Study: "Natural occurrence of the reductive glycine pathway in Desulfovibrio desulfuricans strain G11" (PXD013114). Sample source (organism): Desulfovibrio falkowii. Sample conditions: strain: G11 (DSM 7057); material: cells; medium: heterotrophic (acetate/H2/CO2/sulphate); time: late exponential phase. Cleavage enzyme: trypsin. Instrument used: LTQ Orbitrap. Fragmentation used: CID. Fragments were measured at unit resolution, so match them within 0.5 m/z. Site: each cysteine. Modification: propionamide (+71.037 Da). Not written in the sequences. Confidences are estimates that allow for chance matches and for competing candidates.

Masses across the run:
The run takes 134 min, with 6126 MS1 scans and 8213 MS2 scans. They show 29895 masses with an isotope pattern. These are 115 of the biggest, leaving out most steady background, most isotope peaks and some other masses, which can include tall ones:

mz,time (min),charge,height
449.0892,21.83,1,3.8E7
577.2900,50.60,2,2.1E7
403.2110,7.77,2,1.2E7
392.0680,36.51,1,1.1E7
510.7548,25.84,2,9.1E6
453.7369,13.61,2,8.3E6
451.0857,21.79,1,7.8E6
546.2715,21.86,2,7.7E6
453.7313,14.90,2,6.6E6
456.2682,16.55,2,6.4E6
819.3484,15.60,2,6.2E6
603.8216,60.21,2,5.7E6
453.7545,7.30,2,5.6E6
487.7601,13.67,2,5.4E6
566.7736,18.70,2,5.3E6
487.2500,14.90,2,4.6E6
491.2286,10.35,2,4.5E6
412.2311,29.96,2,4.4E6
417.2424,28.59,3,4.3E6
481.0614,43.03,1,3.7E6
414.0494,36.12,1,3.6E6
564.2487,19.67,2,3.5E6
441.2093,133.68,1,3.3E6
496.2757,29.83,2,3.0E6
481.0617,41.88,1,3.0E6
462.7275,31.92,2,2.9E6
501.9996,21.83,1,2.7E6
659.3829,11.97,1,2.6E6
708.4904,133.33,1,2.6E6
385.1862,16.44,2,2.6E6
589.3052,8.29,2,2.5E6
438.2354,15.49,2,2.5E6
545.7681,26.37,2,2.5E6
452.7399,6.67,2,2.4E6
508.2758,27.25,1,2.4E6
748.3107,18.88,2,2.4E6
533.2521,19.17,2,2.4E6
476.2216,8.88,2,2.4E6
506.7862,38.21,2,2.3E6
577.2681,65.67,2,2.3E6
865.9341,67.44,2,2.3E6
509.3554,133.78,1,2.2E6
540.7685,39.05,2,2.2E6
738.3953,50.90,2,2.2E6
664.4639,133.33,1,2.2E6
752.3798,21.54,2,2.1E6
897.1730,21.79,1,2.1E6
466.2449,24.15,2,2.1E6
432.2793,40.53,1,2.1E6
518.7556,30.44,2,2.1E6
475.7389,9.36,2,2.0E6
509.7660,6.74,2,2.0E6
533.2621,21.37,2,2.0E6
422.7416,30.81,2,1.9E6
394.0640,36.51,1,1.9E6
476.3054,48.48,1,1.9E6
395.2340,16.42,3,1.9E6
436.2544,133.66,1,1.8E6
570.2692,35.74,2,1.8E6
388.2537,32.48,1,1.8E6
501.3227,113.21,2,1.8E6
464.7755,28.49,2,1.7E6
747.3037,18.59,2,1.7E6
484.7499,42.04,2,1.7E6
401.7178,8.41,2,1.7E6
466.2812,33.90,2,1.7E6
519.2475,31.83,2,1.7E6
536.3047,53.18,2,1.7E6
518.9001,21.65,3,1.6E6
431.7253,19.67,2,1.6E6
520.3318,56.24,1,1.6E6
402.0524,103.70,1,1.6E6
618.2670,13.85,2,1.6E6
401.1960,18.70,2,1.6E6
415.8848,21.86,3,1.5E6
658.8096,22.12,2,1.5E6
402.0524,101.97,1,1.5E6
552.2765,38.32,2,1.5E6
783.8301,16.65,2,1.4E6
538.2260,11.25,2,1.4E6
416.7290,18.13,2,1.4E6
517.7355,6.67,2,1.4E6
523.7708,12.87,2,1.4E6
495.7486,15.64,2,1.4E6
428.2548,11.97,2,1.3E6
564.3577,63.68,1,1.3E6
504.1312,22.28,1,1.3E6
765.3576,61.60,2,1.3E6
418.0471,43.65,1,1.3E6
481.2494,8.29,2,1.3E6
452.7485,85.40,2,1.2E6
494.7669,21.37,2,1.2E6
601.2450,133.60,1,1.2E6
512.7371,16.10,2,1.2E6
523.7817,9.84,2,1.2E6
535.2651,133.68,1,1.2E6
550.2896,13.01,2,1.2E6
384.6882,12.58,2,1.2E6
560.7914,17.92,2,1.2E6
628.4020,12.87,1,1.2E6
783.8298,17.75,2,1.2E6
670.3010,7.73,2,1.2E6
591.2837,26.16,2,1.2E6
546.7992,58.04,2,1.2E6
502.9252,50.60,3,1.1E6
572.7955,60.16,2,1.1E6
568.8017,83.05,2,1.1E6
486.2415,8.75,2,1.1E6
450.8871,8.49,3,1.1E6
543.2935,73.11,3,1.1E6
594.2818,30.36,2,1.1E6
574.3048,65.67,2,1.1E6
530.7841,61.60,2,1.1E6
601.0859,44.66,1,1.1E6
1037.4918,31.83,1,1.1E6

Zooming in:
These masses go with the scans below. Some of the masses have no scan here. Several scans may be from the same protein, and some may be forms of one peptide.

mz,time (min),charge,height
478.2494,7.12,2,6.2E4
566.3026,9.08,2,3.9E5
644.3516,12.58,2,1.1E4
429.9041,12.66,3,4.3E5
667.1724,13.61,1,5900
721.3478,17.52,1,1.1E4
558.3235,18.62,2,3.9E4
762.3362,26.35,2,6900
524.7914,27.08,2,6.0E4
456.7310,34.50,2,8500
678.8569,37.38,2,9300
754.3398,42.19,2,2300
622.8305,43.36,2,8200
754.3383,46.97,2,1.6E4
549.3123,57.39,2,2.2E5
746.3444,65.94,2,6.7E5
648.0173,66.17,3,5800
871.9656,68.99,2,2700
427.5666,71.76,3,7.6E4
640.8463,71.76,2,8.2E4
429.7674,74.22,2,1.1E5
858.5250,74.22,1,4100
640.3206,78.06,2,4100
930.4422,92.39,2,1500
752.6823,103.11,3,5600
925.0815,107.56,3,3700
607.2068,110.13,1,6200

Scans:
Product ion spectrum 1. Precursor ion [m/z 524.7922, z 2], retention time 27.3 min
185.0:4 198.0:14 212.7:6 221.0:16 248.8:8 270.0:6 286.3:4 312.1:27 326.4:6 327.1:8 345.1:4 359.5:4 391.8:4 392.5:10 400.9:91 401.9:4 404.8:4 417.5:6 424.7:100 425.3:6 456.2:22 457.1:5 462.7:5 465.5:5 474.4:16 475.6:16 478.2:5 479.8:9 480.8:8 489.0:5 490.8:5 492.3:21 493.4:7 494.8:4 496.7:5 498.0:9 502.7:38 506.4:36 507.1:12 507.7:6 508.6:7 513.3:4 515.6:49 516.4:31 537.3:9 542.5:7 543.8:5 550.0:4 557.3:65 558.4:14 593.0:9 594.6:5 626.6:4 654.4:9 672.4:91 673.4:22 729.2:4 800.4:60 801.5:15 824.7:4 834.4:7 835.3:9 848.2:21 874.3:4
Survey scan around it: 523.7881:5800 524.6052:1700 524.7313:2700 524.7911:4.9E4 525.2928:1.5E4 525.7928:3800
Identified fragments: {"221.0": "a2", "400.9": "y7++", "456.2": "y4", "457.1": "y4 isotope", "474.4": "y8++", "492.3": "b4", "493.4": "b4 isotope", "515.6": "precursor-H2O++", "557.3": "y5", "558.4": "y5 isotope", "654.4": "y6-H2O", "672.4": "y6", "673.4": "y6 isotope", "800.4": "y7", "801.5": "y7 isotope"}
Proposed peptides:
#1 TFKDTPAIR: very strong, 99%
From: 50S ribosomal protein L30 (rpmD, A0ABQ0E9N0)

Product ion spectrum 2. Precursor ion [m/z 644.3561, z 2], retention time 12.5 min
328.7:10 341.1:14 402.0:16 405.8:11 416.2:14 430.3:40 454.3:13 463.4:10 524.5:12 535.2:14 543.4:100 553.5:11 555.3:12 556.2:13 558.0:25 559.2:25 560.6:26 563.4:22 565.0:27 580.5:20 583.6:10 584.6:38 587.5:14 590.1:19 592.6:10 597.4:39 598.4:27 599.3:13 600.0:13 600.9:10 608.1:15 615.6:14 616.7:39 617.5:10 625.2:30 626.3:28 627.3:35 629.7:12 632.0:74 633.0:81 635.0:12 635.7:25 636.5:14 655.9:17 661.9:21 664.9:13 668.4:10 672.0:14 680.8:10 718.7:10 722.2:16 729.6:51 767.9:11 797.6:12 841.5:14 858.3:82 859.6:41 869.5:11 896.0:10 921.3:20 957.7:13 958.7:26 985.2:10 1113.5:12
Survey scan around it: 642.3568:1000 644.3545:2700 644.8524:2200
Identified fragments: {"430.3": "b4", "543.4": "y10++", "559.2": "b5", "587.5": "y5", "635.7": "precursor-H2O++", "729.6": "y7", "841.5": "y8-NH3", "858.3": "y8", "869.5": "b9-NH3", "957.7": "y9", "1113.5": "b11"}
Proposed peptides:
#1 SDKVEAANAVKR: very strong, 99%
From: ABC transporter substrate-binding protein (Defa_13500, A0ABQ0E841)

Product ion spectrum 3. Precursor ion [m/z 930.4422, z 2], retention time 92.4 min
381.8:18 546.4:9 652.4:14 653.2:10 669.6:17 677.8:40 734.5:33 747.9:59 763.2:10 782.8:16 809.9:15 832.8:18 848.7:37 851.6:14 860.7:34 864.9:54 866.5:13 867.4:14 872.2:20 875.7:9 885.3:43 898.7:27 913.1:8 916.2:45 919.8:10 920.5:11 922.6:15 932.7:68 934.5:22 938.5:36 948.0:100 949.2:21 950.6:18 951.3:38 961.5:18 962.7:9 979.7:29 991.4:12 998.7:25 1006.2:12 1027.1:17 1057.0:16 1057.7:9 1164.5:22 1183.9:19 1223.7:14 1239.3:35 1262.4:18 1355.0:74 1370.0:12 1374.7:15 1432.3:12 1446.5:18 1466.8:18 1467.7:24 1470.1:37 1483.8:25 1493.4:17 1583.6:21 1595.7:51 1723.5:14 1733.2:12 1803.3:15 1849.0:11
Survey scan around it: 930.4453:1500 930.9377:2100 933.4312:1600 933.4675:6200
Identified fragments: {"652.4": "y6", "677.8": "y13++", "734.5": "y14++", "851.6": "y9", "961.5": "y10-H2O", "979.7": "y10", "991.4": "b8-H2O", "1355.0": "y13", "1467.7": "y14"}
Proposed peptides:
#1 ACFIDPYQGAAAATYAR: strong, 90%
From: ABC transporter substrate-binding protein (Defa_13500, A0ABQ0E841)

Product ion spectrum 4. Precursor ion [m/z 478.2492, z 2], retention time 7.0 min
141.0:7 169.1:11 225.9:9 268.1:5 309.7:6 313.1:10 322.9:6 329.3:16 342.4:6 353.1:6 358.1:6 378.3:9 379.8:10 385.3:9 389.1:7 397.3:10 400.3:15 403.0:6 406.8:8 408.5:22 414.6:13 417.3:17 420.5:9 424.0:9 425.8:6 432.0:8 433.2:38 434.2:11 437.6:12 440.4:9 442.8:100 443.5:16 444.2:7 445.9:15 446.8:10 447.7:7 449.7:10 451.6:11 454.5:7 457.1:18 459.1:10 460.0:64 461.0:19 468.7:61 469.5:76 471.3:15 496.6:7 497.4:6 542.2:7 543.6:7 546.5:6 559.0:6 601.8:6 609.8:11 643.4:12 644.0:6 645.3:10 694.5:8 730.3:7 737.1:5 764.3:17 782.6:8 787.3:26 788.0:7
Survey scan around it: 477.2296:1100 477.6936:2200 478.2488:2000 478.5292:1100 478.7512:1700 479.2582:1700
Identified fragments: {"169.1": "b2", "329.3": "y3", "400.3": "y4", "442.8": "y10++", "469.5": "precursor-H2O++", "471.3": "y5", "643.4": "y7", "787.3": "y9"}
Proposed peptides:
#1 APGSTAAAGPR: very strong, 99%
From: VCBS repeat-containing protein (Defa_27800, A0ABQ0EC21)

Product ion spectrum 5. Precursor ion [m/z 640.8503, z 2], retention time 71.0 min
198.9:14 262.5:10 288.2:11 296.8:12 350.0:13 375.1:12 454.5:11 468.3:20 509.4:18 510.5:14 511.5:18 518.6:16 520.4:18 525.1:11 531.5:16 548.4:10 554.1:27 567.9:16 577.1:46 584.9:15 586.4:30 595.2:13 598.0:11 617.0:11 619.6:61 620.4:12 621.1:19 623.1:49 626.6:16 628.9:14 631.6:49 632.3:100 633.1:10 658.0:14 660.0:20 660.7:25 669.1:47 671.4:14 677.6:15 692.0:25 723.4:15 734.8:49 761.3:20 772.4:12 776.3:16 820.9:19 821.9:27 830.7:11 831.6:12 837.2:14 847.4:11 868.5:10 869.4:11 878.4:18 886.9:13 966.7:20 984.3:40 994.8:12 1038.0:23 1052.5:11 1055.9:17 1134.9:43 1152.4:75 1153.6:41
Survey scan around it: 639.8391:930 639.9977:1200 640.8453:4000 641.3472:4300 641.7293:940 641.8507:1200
Identified fragments: {"520.4": "y4", "577.1": "y10++", "632.3": "precursor-H2O++", "761.3": "b7", "984.3": "y8", "1152.4": "y10", "1153.6": "y10 isotope"}
Proposed peptides:
#1 KPAYTLSPFEK: strong, 90%
From: Lipoprotein (Defa_13160, A0ABQ0E7Z2)

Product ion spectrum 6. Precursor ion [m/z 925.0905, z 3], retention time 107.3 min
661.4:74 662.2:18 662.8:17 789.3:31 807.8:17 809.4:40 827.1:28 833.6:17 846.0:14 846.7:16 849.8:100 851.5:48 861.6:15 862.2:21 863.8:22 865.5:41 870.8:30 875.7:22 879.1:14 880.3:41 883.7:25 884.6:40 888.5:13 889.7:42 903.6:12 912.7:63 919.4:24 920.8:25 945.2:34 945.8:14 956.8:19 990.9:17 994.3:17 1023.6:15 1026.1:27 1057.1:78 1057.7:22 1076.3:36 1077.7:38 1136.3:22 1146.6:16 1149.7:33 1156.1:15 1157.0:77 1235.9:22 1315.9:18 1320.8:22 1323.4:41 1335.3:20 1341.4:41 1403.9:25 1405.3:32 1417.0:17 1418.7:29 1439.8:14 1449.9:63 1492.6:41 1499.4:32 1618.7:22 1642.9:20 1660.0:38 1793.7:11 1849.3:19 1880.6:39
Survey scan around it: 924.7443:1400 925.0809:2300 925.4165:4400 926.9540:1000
Identified fragments: {"661.4": "y6", "849.8": "y15++", "883.7": "b16++", "919.4": "precursor-H2O+++", "1057.1": "b19++", "1149.7": "y20++", "1156.1": "b21-H2O++", "1235.9": "b23++", "1315.9": "y23++", "1323.4": "y12", "1618.7": "b15"}
Proposed peptides:
#1 AAEGFLHTTFPYDPAM(ox)TN(deam)MSEAAQR: weak, 45%
#2 AAEGFLHTTFPYDPAM(ox)TNMSEAAQR via the M+1 peak: very weak, 10%
#3 AAEGFLHTTFPYDPAMTNM(ox)SEAAQR via the M+1 peak: very weak, 5%
#4 something else: weak, 40%
From: ABC transporter substrate-binding protein (Defa_13500, A0ABQ0E841), if the peptide is right

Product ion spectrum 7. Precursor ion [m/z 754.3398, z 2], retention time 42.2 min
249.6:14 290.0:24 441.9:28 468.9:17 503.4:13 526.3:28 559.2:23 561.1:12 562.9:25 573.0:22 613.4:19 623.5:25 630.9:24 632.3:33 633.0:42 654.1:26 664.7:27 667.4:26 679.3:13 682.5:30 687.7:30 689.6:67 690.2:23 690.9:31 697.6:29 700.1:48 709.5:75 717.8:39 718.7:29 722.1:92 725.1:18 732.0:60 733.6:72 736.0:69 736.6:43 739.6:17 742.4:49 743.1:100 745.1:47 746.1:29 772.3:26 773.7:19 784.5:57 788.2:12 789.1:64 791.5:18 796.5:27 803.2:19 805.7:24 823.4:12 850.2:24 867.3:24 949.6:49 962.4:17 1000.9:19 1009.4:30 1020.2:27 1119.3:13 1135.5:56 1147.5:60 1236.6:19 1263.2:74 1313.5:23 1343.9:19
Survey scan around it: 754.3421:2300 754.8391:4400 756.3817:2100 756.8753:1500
Identified fragments: {"559.2": "b6", "632.3": "y12++", "745.1": "precursor-H2O++", "949.6": "y8", "1135.5": "y10", "1147.5": "b11"}
Proposed peptides:
#1 LMGADAM(ox)DNPDTLK: very strong, 99%
From: ABC transporter substrate-binding protein (Defa_13500, A0ABQ0E841)

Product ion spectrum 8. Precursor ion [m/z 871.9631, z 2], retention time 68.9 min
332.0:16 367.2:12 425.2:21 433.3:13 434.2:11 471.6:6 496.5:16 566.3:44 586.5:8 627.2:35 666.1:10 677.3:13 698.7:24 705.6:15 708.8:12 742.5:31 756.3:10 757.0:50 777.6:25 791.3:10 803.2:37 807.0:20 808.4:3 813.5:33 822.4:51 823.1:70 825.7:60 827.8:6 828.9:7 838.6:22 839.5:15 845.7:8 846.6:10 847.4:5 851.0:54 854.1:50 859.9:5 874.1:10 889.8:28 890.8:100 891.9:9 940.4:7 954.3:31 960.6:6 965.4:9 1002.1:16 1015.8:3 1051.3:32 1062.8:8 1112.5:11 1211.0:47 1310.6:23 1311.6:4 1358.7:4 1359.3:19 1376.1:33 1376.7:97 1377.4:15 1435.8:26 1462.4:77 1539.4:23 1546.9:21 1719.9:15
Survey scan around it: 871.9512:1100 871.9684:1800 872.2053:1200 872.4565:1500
Identified fragments: {"332.0": "y3", "367.2": "b4", "433.3": "y4", "566.3": "y10++", "742.5": "y7", "822.4": "y16++", "838.6": "y8-H2O", "839.5": "y8-H2O isotope", "940.4": "y9-NH3", "1310.6": "b13", "1311.6": "b13 isotope", "1358.7": "y13-H2O", "1376.7": "y13", "1546.9": "y15"}
Proposed peptides:
#1 VPGIGTSCTNPLVTQGK: very strong, 99%
From: ABC transporter substrate-binding protein (Defa_13500, A0ABQ0E841)

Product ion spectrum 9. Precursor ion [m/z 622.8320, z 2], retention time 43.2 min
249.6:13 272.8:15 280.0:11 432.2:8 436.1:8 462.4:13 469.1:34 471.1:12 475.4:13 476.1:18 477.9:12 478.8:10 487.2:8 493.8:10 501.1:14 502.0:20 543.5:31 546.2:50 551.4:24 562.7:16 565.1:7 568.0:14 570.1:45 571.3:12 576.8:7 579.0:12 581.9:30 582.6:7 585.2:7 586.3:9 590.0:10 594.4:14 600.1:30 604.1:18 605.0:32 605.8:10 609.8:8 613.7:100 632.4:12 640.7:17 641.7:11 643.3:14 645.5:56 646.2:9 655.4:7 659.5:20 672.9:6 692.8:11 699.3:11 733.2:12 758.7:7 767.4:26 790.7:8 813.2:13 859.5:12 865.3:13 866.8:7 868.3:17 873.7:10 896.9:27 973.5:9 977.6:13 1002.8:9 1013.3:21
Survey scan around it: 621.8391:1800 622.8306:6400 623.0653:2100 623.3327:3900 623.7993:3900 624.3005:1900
Identified fragments: {"272.8": "b3", "469.1": "b5-H2O", "487.2": "b5", "546.2": "y5", "600.1": "b6", "613.7": "precursor-H2O++", "645.5": "y6", "699.3": "b7", "868.3": "b9-NH3", "1013.3": "b10"}
Proposed peptides:
#1 SGQLTIVDAQGR: very strong, 99%
From: DNA-directed RNA polymerase subunit beta' (rpoC, A0ABQ0E626)

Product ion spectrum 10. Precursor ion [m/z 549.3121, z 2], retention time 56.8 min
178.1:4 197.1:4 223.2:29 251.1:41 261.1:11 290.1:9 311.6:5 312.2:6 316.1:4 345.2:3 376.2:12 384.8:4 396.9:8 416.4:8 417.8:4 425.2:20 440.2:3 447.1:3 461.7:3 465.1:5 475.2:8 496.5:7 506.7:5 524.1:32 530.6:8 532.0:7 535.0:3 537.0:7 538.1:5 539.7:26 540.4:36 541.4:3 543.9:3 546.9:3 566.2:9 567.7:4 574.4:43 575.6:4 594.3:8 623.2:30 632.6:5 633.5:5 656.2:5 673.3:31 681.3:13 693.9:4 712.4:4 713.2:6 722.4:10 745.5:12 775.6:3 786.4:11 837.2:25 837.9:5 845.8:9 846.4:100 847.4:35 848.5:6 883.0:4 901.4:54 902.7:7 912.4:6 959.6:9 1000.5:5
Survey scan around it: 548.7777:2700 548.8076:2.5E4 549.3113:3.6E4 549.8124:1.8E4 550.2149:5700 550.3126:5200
Identified fragments: {"197.1": "b2", "261.1": "y2", "312.2": "b3", "376.2": "y3", "425.2": "b4", "475.2": "y4", "540.4": "precursor-H2O++", "574.4": "y5", "623.2": "b6", "673.3": "y6", "722.4": "b7", "786.4": "y7", "901.4": "y8", "1000.5": "y9"}
Proposed peptides:
#1 PVDLVVVDNK: very strong, 99%
From: ABC transporter substrate-binding protein (Defa_13500, A0ABQ0E841)

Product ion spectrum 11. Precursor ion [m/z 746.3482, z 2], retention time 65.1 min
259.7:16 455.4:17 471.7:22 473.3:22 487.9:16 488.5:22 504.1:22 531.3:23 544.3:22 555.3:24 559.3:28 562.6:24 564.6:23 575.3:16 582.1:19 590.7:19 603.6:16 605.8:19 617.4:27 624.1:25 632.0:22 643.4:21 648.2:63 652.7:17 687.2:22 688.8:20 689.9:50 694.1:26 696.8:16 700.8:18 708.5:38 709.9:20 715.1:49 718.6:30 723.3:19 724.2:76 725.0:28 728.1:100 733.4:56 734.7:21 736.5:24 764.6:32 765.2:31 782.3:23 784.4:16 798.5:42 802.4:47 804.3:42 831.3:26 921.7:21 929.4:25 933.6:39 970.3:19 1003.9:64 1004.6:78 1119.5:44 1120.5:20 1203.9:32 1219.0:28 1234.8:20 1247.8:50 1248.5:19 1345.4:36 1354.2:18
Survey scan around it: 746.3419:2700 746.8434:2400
Against scan 7, the neutral mass is about 15.98 Da lighter. The peaks in common include that scan's b6. Moved by the same mass: that scan's y8 to 933.6, y10 to 1119.5.
Identified fragments: {"488.5": "b5", "531.3": "a6", "555.3": "y5-H2O", "559.3": "b6", "687.2": "y6", "689.9": "y13++", "784.4": "y7-H2O", "802.4": "y7", "933.6": "y8", "1004.6": "y9", "1119.5": "y10", "1120.5": "y10 isotope", "1247.8": "y12"}
Proposed peptides:
#1 LMGADAMDNPDTLK: very strong, 99%
From: ABC transporter substrate-binding protein (Defa_13500, A0ABQ0E841)

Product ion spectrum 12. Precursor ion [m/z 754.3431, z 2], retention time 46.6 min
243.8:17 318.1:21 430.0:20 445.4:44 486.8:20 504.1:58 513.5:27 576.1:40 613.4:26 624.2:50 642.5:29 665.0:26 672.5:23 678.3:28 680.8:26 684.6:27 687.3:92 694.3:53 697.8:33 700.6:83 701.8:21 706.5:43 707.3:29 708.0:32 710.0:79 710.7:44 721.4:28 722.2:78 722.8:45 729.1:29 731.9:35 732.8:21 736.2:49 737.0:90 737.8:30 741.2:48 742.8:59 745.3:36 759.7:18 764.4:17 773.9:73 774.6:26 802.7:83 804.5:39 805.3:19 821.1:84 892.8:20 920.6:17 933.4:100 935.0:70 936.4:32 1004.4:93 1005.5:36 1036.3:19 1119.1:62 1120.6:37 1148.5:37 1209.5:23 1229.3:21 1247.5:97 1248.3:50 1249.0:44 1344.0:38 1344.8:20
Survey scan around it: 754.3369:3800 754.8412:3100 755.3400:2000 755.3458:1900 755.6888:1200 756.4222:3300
Compared with scan 11, this peptide measures about 15.99 Da heavier. Shared peaks include scan 11's y6, y8, y9 and y12. Moved by the same mass, divided by the ion's charge: scan 11's b5 to 504.1, y13++ to 697.8.
Identified fragments: {"318.1": "b3", "504.1": "b5", "624.2": "y12++", "678.3": "a7", "687.3": "y6", "697.8": "y13++", "745.3": "precursor-H2O++", "933.4": "y8", "1004.4": "y9", "1005.5": "y9 isotope", "1247.5": "y12"}
Proposed peptides:
#1 LM(ox)GADAMDNPDTLK: very strong, 99%
From: ABC transporter substrate-binding protein (Defa_13500, A0ABQ0E841)

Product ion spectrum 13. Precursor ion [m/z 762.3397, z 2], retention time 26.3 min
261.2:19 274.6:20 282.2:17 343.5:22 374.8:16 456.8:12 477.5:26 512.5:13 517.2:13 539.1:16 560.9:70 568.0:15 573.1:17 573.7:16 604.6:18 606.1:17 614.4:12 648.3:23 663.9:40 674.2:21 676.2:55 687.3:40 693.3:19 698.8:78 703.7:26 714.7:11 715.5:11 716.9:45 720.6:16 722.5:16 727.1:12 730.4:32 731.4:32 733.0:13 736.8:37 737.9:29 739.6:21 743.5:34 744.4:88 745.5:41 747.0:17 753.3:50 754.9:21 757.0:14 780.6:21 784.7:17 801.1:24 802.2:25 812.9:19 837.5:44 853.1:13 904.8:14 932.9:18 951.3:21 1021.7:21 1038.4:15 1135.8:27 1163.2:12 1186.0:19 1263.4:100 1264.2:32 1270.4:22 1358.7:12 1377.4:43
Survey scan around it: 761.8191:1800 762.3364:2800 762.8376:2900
Identified fragments: {"261.2": "b2", "568.0": "y10++", "573.1": "y5", "687.3": "y6", "753.3": "precursor-H2O++", "802.2": "y7", "951.3": "b9", "1163.2": "b11", "1263.4": "y12", "1264.2": "y12 isotope", "1377.4": "b13"}
Proposed peptides:
#1 LM(ox)GADAM(ox)DNPDTLK: very strong, 99%
From: ABC transporter substrate-binding protein (Defa_13500, A0ABQ0E841)

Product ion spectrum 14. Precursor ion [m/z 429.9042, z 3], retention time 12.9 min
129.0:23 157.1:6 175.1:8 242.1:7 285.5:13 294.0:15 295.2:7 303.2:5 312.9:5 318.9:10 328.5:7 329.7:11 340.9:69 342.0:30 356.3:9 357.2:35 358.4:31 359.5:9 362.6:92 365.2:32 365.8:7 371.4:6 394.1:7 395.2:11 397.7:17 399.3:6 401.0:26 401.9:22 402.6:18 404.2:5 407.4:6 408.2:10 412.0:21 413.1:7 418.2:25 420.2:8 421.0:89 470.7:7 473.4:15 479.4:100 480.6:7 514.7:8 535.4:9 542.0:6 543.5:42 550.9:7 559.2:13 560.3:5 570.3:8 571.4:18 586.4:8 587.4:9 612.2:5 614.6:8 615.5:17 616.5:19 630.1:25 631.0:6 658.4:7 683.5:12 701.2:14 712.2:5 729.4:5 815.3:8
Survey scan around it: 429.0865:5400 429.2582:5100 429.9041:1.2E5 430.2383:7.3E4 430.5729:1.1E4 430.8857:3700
Same neutral mass as scan 2, in a different charge state and at about the same time. Recurring here: scan 2's b5, y5, y7 and y10++.
Identified fragments: {"294.0": "y5++", "329.7": "y6++", "362.6": "y10+++", "365.2": "y7++", "401.0": "y11+++", "408.2": "b8++", "412.0": "b4-H2O", "473.4": "y4", "479.4": "y9++", "542.0": "b5-NH3", "543.5": "y10++", "559.2": "b5", "560.3": "b5 isotope", "570.3": "y5-NH3", "587.4": "y5", "612.2": "b6-H2O", "630.1": "b6", "631.0": "b6 isotope", "658.4": "y6", "701.2": "b7", "729.4": "y7", "815.3": "b8"}
Proposed peptides:
#1 SDKVEAANAVKR: very strong, 99%
From: ABC transporter substrate-binding protein (Defa_13500, A0ABQ0E841)

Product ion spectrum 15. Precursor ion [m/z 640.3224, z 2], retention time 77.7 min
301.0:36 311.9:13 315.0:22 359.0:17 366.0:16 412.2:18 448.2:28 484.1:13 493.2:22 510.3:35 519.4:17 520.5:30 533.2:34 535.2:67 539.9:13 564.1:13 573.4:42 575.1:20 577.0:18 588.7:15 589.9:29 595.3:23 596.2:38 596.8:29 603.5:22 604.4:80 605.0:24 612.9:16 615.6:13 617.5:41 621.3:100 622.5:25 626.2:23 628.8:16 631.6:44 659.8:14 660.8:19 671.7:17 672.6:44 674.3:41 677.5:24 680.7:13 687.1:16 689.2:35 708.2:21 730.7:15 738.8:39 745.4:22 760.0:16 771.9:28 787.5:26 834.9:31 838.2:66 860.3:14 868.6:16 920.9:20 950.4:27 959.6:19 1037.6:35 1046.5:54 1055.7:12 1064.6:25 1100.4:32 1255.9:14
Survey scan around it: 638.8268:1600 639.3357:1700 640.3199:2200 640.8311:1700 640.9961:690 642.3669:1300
Identified fragments: {"359.0": "y3", "493.2": "b4", "519.4": "y9++", "573.4": "y5", "631.6": "precursor-H2O++", "672.6": "y6", "787.5": "y7", "950.4": "y8", "1037.6": "y9"}
Proposed peptides:
#1 EISYDVLTDPK: very strong, 99%
From: DNA-directed RNA polymerase subunit beta' (rpoC, A0ABQ0E626)

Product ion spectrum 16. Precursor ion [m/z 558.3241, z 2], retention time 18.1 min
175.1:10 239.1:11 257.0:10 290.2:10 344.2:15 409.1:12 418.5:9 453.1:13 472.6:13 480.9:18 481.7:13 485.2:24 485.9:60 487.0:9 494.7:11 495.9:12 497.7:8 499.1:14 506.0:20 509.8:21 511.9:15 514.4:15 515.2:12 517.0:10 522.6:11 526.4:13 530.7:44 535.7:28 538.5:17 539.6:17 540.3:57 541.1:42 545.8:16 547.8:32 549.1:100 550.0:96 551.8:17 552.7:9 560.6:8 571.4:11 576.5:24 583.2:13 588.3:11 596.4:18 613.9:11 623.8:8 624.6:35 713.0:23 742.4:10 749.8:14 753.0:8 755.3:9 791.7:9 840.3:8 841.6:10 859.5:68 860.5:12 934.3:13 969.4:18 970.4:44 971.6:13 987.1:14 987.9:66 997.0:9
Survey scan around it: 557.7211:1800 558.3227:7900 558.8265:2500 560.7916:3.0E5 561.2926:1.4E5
Identified fragments: {"239.1": "b2-H2O", "344.2": "y3-NH3", "418.5": "y4", "549.1": "precursor-H2O++", "755.3": "b8", "859.5": "y9", "860.5": "y9 isotope", "969.4": "b10"}
Proposed peptides:
#1 KQGGEVVGTLK: weak, 50%
#2 something else: weak, 50%
From: ABC transporter substrate-binding protein (Defa_13500, A0ABQ0E841), if the peptide is right

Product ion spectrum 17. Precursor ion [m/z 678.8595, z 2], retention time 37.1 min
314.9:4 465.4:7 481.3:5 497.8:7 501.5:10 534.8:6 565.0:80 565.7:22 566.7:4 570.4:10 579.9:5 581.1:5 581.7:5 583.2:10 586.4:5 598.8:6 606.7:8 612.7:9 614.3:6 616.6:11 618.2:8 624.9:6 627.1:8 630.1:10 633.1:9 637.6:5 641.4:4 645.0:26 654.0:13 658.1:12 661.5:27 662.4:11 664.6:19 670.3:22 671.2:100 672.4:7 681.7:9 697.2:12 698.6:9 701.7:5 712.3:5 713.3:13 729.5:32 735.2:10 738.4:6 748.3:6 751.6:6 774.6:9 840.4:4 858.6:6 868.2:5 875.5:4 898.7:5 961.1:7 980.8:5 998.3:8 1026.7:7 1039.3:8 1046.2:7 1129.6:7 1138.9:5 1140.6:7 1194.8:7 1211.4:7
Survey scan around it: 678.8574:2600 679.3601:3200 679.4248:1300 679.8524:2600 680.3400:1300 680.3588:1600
Identified fragments: -
Proposed peptides: none found

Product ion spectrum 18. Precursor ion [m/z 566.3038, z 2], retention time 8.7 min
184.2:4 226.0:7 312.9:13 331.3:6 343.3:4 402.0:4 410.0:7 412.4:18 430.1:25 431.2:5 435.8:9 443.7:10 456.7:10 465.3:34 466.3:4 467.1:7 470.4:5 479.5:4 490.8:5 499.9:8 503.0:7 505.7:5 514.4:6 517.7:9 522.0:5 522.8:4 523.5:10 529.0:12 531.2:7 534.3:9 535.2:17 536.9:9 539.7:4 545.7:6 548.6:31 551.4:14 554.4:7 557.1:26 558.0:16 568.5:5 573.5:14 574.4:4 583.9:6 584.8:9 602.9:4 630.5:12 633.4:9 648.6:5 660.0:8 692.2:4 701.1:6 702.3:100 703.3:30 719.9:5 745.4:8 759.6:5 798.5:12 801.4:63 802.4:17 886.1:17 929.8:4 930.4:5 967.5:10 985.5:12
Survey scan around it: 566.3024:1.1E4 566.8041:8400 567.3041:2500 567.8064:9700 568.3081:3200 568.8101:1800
Compared with scan 14, this peptide measures about 156.10 Da lighter. The peaks in common include that scan's b6 and b7. Shifted by that mass, divided by the ion's charge: scan 14's y7 to 573.5 (y6 here), y10++ to 465.3 (y9++ here).
Identified fragments: {"312.9": "b3-H2O", "331.3": "b3", "430.1": "b4", "443.7": "b9++", "465.3": "y9++", "531.2": "a5", "557.1": "precursor-H2O++", "573.5": "y6", "574.4": "y6 isotope", "630.5": "b6", "701.1": "b7", "702.3": "y7", "703.3": "y7 isotope", "801.4": "y8", "802.4": "y8 isotope", "886.1": "b9", "967.5": "b10-H2O", "985.5": "b10"}
Proposed peptides:
#1 SDKVEAANAVK: very strong, 99%
From: ABC transporter substrate-binding protein (Defa_13500, A0ABQ0E841)

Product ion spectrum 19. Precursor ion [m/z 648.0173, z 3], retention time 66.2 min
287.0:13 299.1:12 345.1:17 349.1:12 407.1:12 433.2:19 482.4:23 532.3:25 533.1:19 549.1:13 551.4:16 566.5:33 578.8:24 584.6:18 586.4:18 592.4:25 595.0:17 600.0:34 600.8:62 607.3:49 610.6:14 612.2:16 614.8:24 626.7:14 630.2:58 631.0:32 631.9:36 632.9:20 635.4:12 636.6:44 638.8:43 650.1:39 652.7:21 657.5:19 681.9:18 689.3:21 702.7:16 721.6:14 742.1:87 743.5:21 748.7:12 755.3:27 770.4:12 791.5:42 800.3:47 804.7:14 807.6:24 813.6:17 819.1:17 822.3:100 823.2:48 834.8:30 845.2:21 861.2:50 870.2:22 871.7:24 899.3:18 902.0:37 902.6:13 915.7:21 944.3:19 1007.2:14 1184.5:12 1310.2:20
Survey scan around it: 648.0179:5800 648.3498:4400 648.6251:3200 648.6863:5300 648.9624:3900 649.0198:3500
Relative to scan 8, the neutral mass is about 199.12 Da heavier. The peaks in common include that scan's y4, y10++ and y16++.
Identified fragments: {"299.1": "b3", "433.2": "y4", "532.3": "y5", "566.5": "y10++", "600.8": "b12++", "689.3": "y13++", "755.3": "b15++", "822.3": "y16++", "861.2": "b17-H2O++", "870.2": "b17++"}
Proposed peptides:
#1 AKVPGIGTSCTNPLVTQGK: strong, 90%
From: ABC transporter substrate-binding protein (Defa_13500, A0ABQ0E841)

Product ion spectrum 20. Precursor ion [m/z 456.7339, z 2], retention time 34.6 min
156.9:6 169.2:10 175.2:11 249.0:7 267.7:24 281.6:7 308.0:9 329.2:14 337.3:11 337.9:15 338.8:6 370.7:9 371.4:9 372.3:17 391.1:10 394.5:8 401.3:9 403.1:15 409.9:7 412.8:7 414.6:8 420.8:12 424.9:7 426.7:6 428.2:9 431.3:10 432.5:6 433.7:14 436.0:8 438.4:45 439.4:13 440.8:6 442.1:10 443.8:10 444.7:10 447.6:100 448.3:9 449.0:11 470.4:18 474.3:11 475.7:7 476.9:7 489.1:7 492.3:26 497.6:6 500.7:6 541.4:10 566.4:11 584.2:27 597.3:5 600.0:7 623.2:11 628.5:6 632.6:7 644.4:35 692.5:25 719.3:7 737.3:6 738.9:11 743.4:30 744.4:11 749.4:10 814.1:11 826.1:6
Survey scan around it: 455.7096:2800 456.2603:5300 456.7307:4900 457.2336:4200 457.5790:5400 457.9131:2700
Identified fragments: {"175.2": "y1", "329.2": "y3", "447.6": "precursor-H2O++", "492.3": "y4", "566.4": "b5-H2O", "584.2": "b5", "623.2": "b6-H2O", "692.5": "y6", "749.4": "y7"}
Proposed peptides:
#1 YGSLYGPR: very strong, 99%
From: NAD(P)-dependent oxidoreductase (Defa_01410, A0ABQ0E4J6)

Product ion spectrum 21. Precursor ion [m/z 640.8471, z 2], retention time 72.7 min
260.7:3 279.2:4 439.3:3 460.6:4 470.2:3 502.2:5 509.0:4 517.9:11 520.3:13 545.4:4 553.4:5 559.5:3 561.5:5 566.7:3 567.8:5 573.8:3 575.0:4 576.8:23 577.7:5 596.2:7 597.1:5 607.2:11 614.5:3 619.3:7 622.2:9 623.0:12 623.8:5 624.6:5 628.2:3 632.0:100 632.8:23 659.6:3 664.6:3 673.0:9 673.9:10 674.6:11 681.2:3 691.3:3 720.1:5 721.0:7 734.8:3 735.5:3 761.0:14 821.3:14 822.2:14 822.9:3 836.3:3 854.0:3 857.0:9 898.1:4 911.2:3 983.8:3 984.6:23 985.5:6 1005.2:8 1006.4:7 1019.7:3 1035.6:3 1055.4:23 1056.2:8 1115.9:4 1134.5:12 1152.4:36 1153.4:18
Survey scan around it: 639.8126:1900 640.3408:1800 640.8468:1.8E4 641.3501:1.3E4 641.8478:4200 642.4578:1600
Same precursor as scan 5, but 2 min later. Shared peaks include that scan's y4, y8, y10 and y10++.
Identified fragments: {"279.2": "b3-H2O", "502.2": "y4-H2O", "520.3": "y4", "576.8": "y10++", "607.2": "y5", "632.0": "precursor-H2O++", "821.3": "y7", "984.6": "y8", "985.5": "y8 isotope", "1055.4": "y9", "1056.2": "y9 isotope", "1134.5": "b10", "1152.4": "y10", "1153.4": "y10 isotope"}
Proposed peptides:
#1 KPAYTLSPFEK: very strong, 99%
From: Lipoprotein (Defa_13160, A0ABQ0E7Z2)

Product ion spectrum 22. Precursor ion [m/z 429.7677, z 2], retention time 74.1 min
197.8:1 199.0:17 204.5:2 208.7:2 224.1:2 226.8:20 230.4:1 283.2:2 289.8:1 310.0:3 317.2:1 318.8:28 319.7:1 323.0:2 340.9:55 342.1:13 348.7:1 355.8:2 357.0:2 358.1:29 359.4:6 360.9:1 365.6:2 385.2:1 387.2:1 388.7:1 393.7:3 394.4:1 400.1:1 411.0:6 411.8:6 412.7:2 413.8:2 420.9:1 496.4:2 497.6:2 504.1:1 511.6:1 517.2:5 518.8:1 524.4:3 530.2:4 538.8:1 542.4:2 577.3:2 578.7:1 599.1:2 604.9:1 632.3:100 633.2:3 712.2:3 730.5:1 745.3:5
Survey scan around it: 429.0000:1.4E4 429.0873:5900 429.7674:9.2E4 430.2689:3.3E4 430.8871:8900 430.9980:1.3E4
Identified fragments: {"199.0": "a2", "226.8": "b2", "411.0": "b4-H2O", "517.2": "y5", "524.4": "b5-H2O", "542.4": "b5", "632.3": "y6", "633.2": "y6 isotope", "712.2": "b7", "745.3": "y7"}
Proposed peptides:
#1 LLDSLGLK: very strong, 99%
From: 50S ribosomal protein L30 (rpmD, A0ABQ0E9N0)

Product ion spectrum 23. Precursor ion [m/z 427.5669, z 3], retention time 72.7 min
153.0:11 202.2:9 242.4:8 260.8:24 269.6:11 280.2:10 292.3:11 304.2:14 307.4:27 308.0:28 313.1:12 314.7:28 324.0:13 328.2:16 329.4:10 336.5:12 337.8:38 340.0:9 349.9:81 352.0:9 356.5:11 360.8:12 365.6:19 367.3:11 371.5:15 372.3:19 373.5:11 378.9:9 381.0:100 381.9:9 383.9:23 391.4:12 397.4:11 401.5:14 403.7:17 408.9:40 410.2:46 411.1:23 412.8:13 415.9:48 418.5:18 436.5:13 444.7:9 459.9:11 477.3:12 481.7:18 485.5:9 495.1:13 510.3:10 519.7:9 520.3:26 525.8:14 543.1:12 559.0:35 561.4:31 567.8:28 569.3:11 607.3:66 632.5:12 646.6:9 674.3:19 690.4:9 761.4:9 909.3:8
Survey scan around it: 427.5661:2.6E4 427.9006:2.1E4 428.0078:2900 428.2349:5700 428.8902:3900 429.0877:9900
Identified fragments: {"280.2": "b3-NH3", "304.2": "y5++", "337.8": "b6++", "360.8": "y6++", "381.0": "b7++", "520.3": "y4", "559.0": "b10-H2O++", "561.4": "b5", "567.8": "b10++ or y10-H2O++", "607.3": "y5", "674.3": "b6", "761.4": "b7"}
Proposed peptides:
#1 KPAYTLSPFEK: very strong, 99%
From: Lipoprotein (Defa_13160, A0ABQ0E7Z2)

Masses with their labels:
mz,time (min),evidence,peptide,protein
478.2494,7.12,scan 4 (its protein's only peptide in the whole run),APGSTAAAGPR,VCBS repeat-containing protein (A0ABQ0EC21) (rests on one peptide)
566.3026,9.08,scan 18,SDKVEAANAVK,ABC transporter substrate-binding protein (A0ABQ0E841)
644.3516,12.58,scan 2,SDKVEAANAVKR,ABC transporter substrate-binding protein (A0ABQ0E841)
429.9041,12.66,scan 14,SDKVEAANAVKR,ABC transporter substrate-binding protein (A0ABQ0E841)
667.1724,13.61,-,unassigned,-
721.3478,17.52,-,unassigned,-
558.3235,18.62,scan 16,KQGGEVVGTLK (uncertain),"ABC transporter substrate-binding protein (A0ABQ0E841), if the peptide is right"
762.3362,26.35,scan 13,LM(ox)GADAM(ox)DNPDTLK,ABC transporter substrate-binding protein (A0ABQ0E841)
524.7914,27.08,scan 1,TFKDTPAIR,rpmD
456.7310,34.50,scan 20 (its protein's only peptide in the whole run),YGSLYGPR,NAD(P)-dependent oxidoreductase (A0ABQ0E4J6) (rests on one peptide)
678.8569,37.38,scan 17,unassigned,-
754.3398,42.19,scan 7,LMGADAM(ox)DNPDTLK,ABC transporter substrate-binding protein (A0ABQ0E841)
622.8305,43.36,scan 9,SGQLTIVDAQGR,rpoC
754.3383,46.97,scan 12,LM(ox)GADAMDNPDTLK,ABC transporter substrate-binding protein (A0ABQ0E841)
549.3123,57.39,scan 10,PVDLVVVDNK,ABC transporter substrate-binding protein (A0ABQ0E841)
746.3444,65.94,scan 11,LMGADAMDNPDTLK,ABC transporter substrate-binding protein (A0ABQ0E841)
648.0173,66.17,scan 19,AKVPGIGTSCTNPLVTQGK,ABC transporter substrate-binding protein (A0ABQ0E841)
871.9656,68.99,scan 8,VPGIGTSCTNPLVTQGK,ABC transporter substrate-binding protein (A0ABQ0E841)
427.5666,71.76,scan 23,KPAYTLSPFEK,Lipoprotein (A0ABQ0E7Z2)
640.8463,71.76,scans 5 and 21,KPAYTLSPFEK,Lipoprotein (A0ABQ0E7Z2)
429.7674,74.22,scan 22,LLDSLGLK,rpmD
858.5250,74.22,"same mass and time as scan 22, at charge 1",LLDSLGLK,rpmD
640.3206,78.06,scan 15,EISYDVLTDPK,rpoC
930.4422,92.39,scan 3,ACFIDPYQGAAAATYAR,ABC transporter substrate-binding protein (A0ABQ0E841)
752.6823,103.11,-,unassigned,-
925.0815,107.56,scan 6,AAEGFLHTTFPYDPAM(ox)TN(deam)MSEAAQR (only a guess),"ABC transporter substrate-binding protein (A0ABQ0E841), if the peptide is right"
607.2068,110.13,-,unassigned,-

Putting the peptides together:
- Scans 1 and 22: 2 peptides of 50S ribosomal protein L30 (rpmD, A0ABQ0E9N0). These scans cover residues 22-29 and 36-44 of its 58 residues.
- Scans 2, 3, 7, 8, 10, 11, 12, 13, 14, 18 and 19: 7 peptides of ABC transporter substrate-binding protein (Defa_13500, A0ABQ0E841). These scans cover residues 68-89, 118-136, 142-158 and 248-261 of its 381 residues. Scans 6 and 16 may belong here too.
- Scans 9 and 15: 2 peptides of DNA-directed RNA polymerase subunit beta' (rpoC, A0ABQ0E626). These scans cover residues 695-705 and 976-987 of its 1389 residues.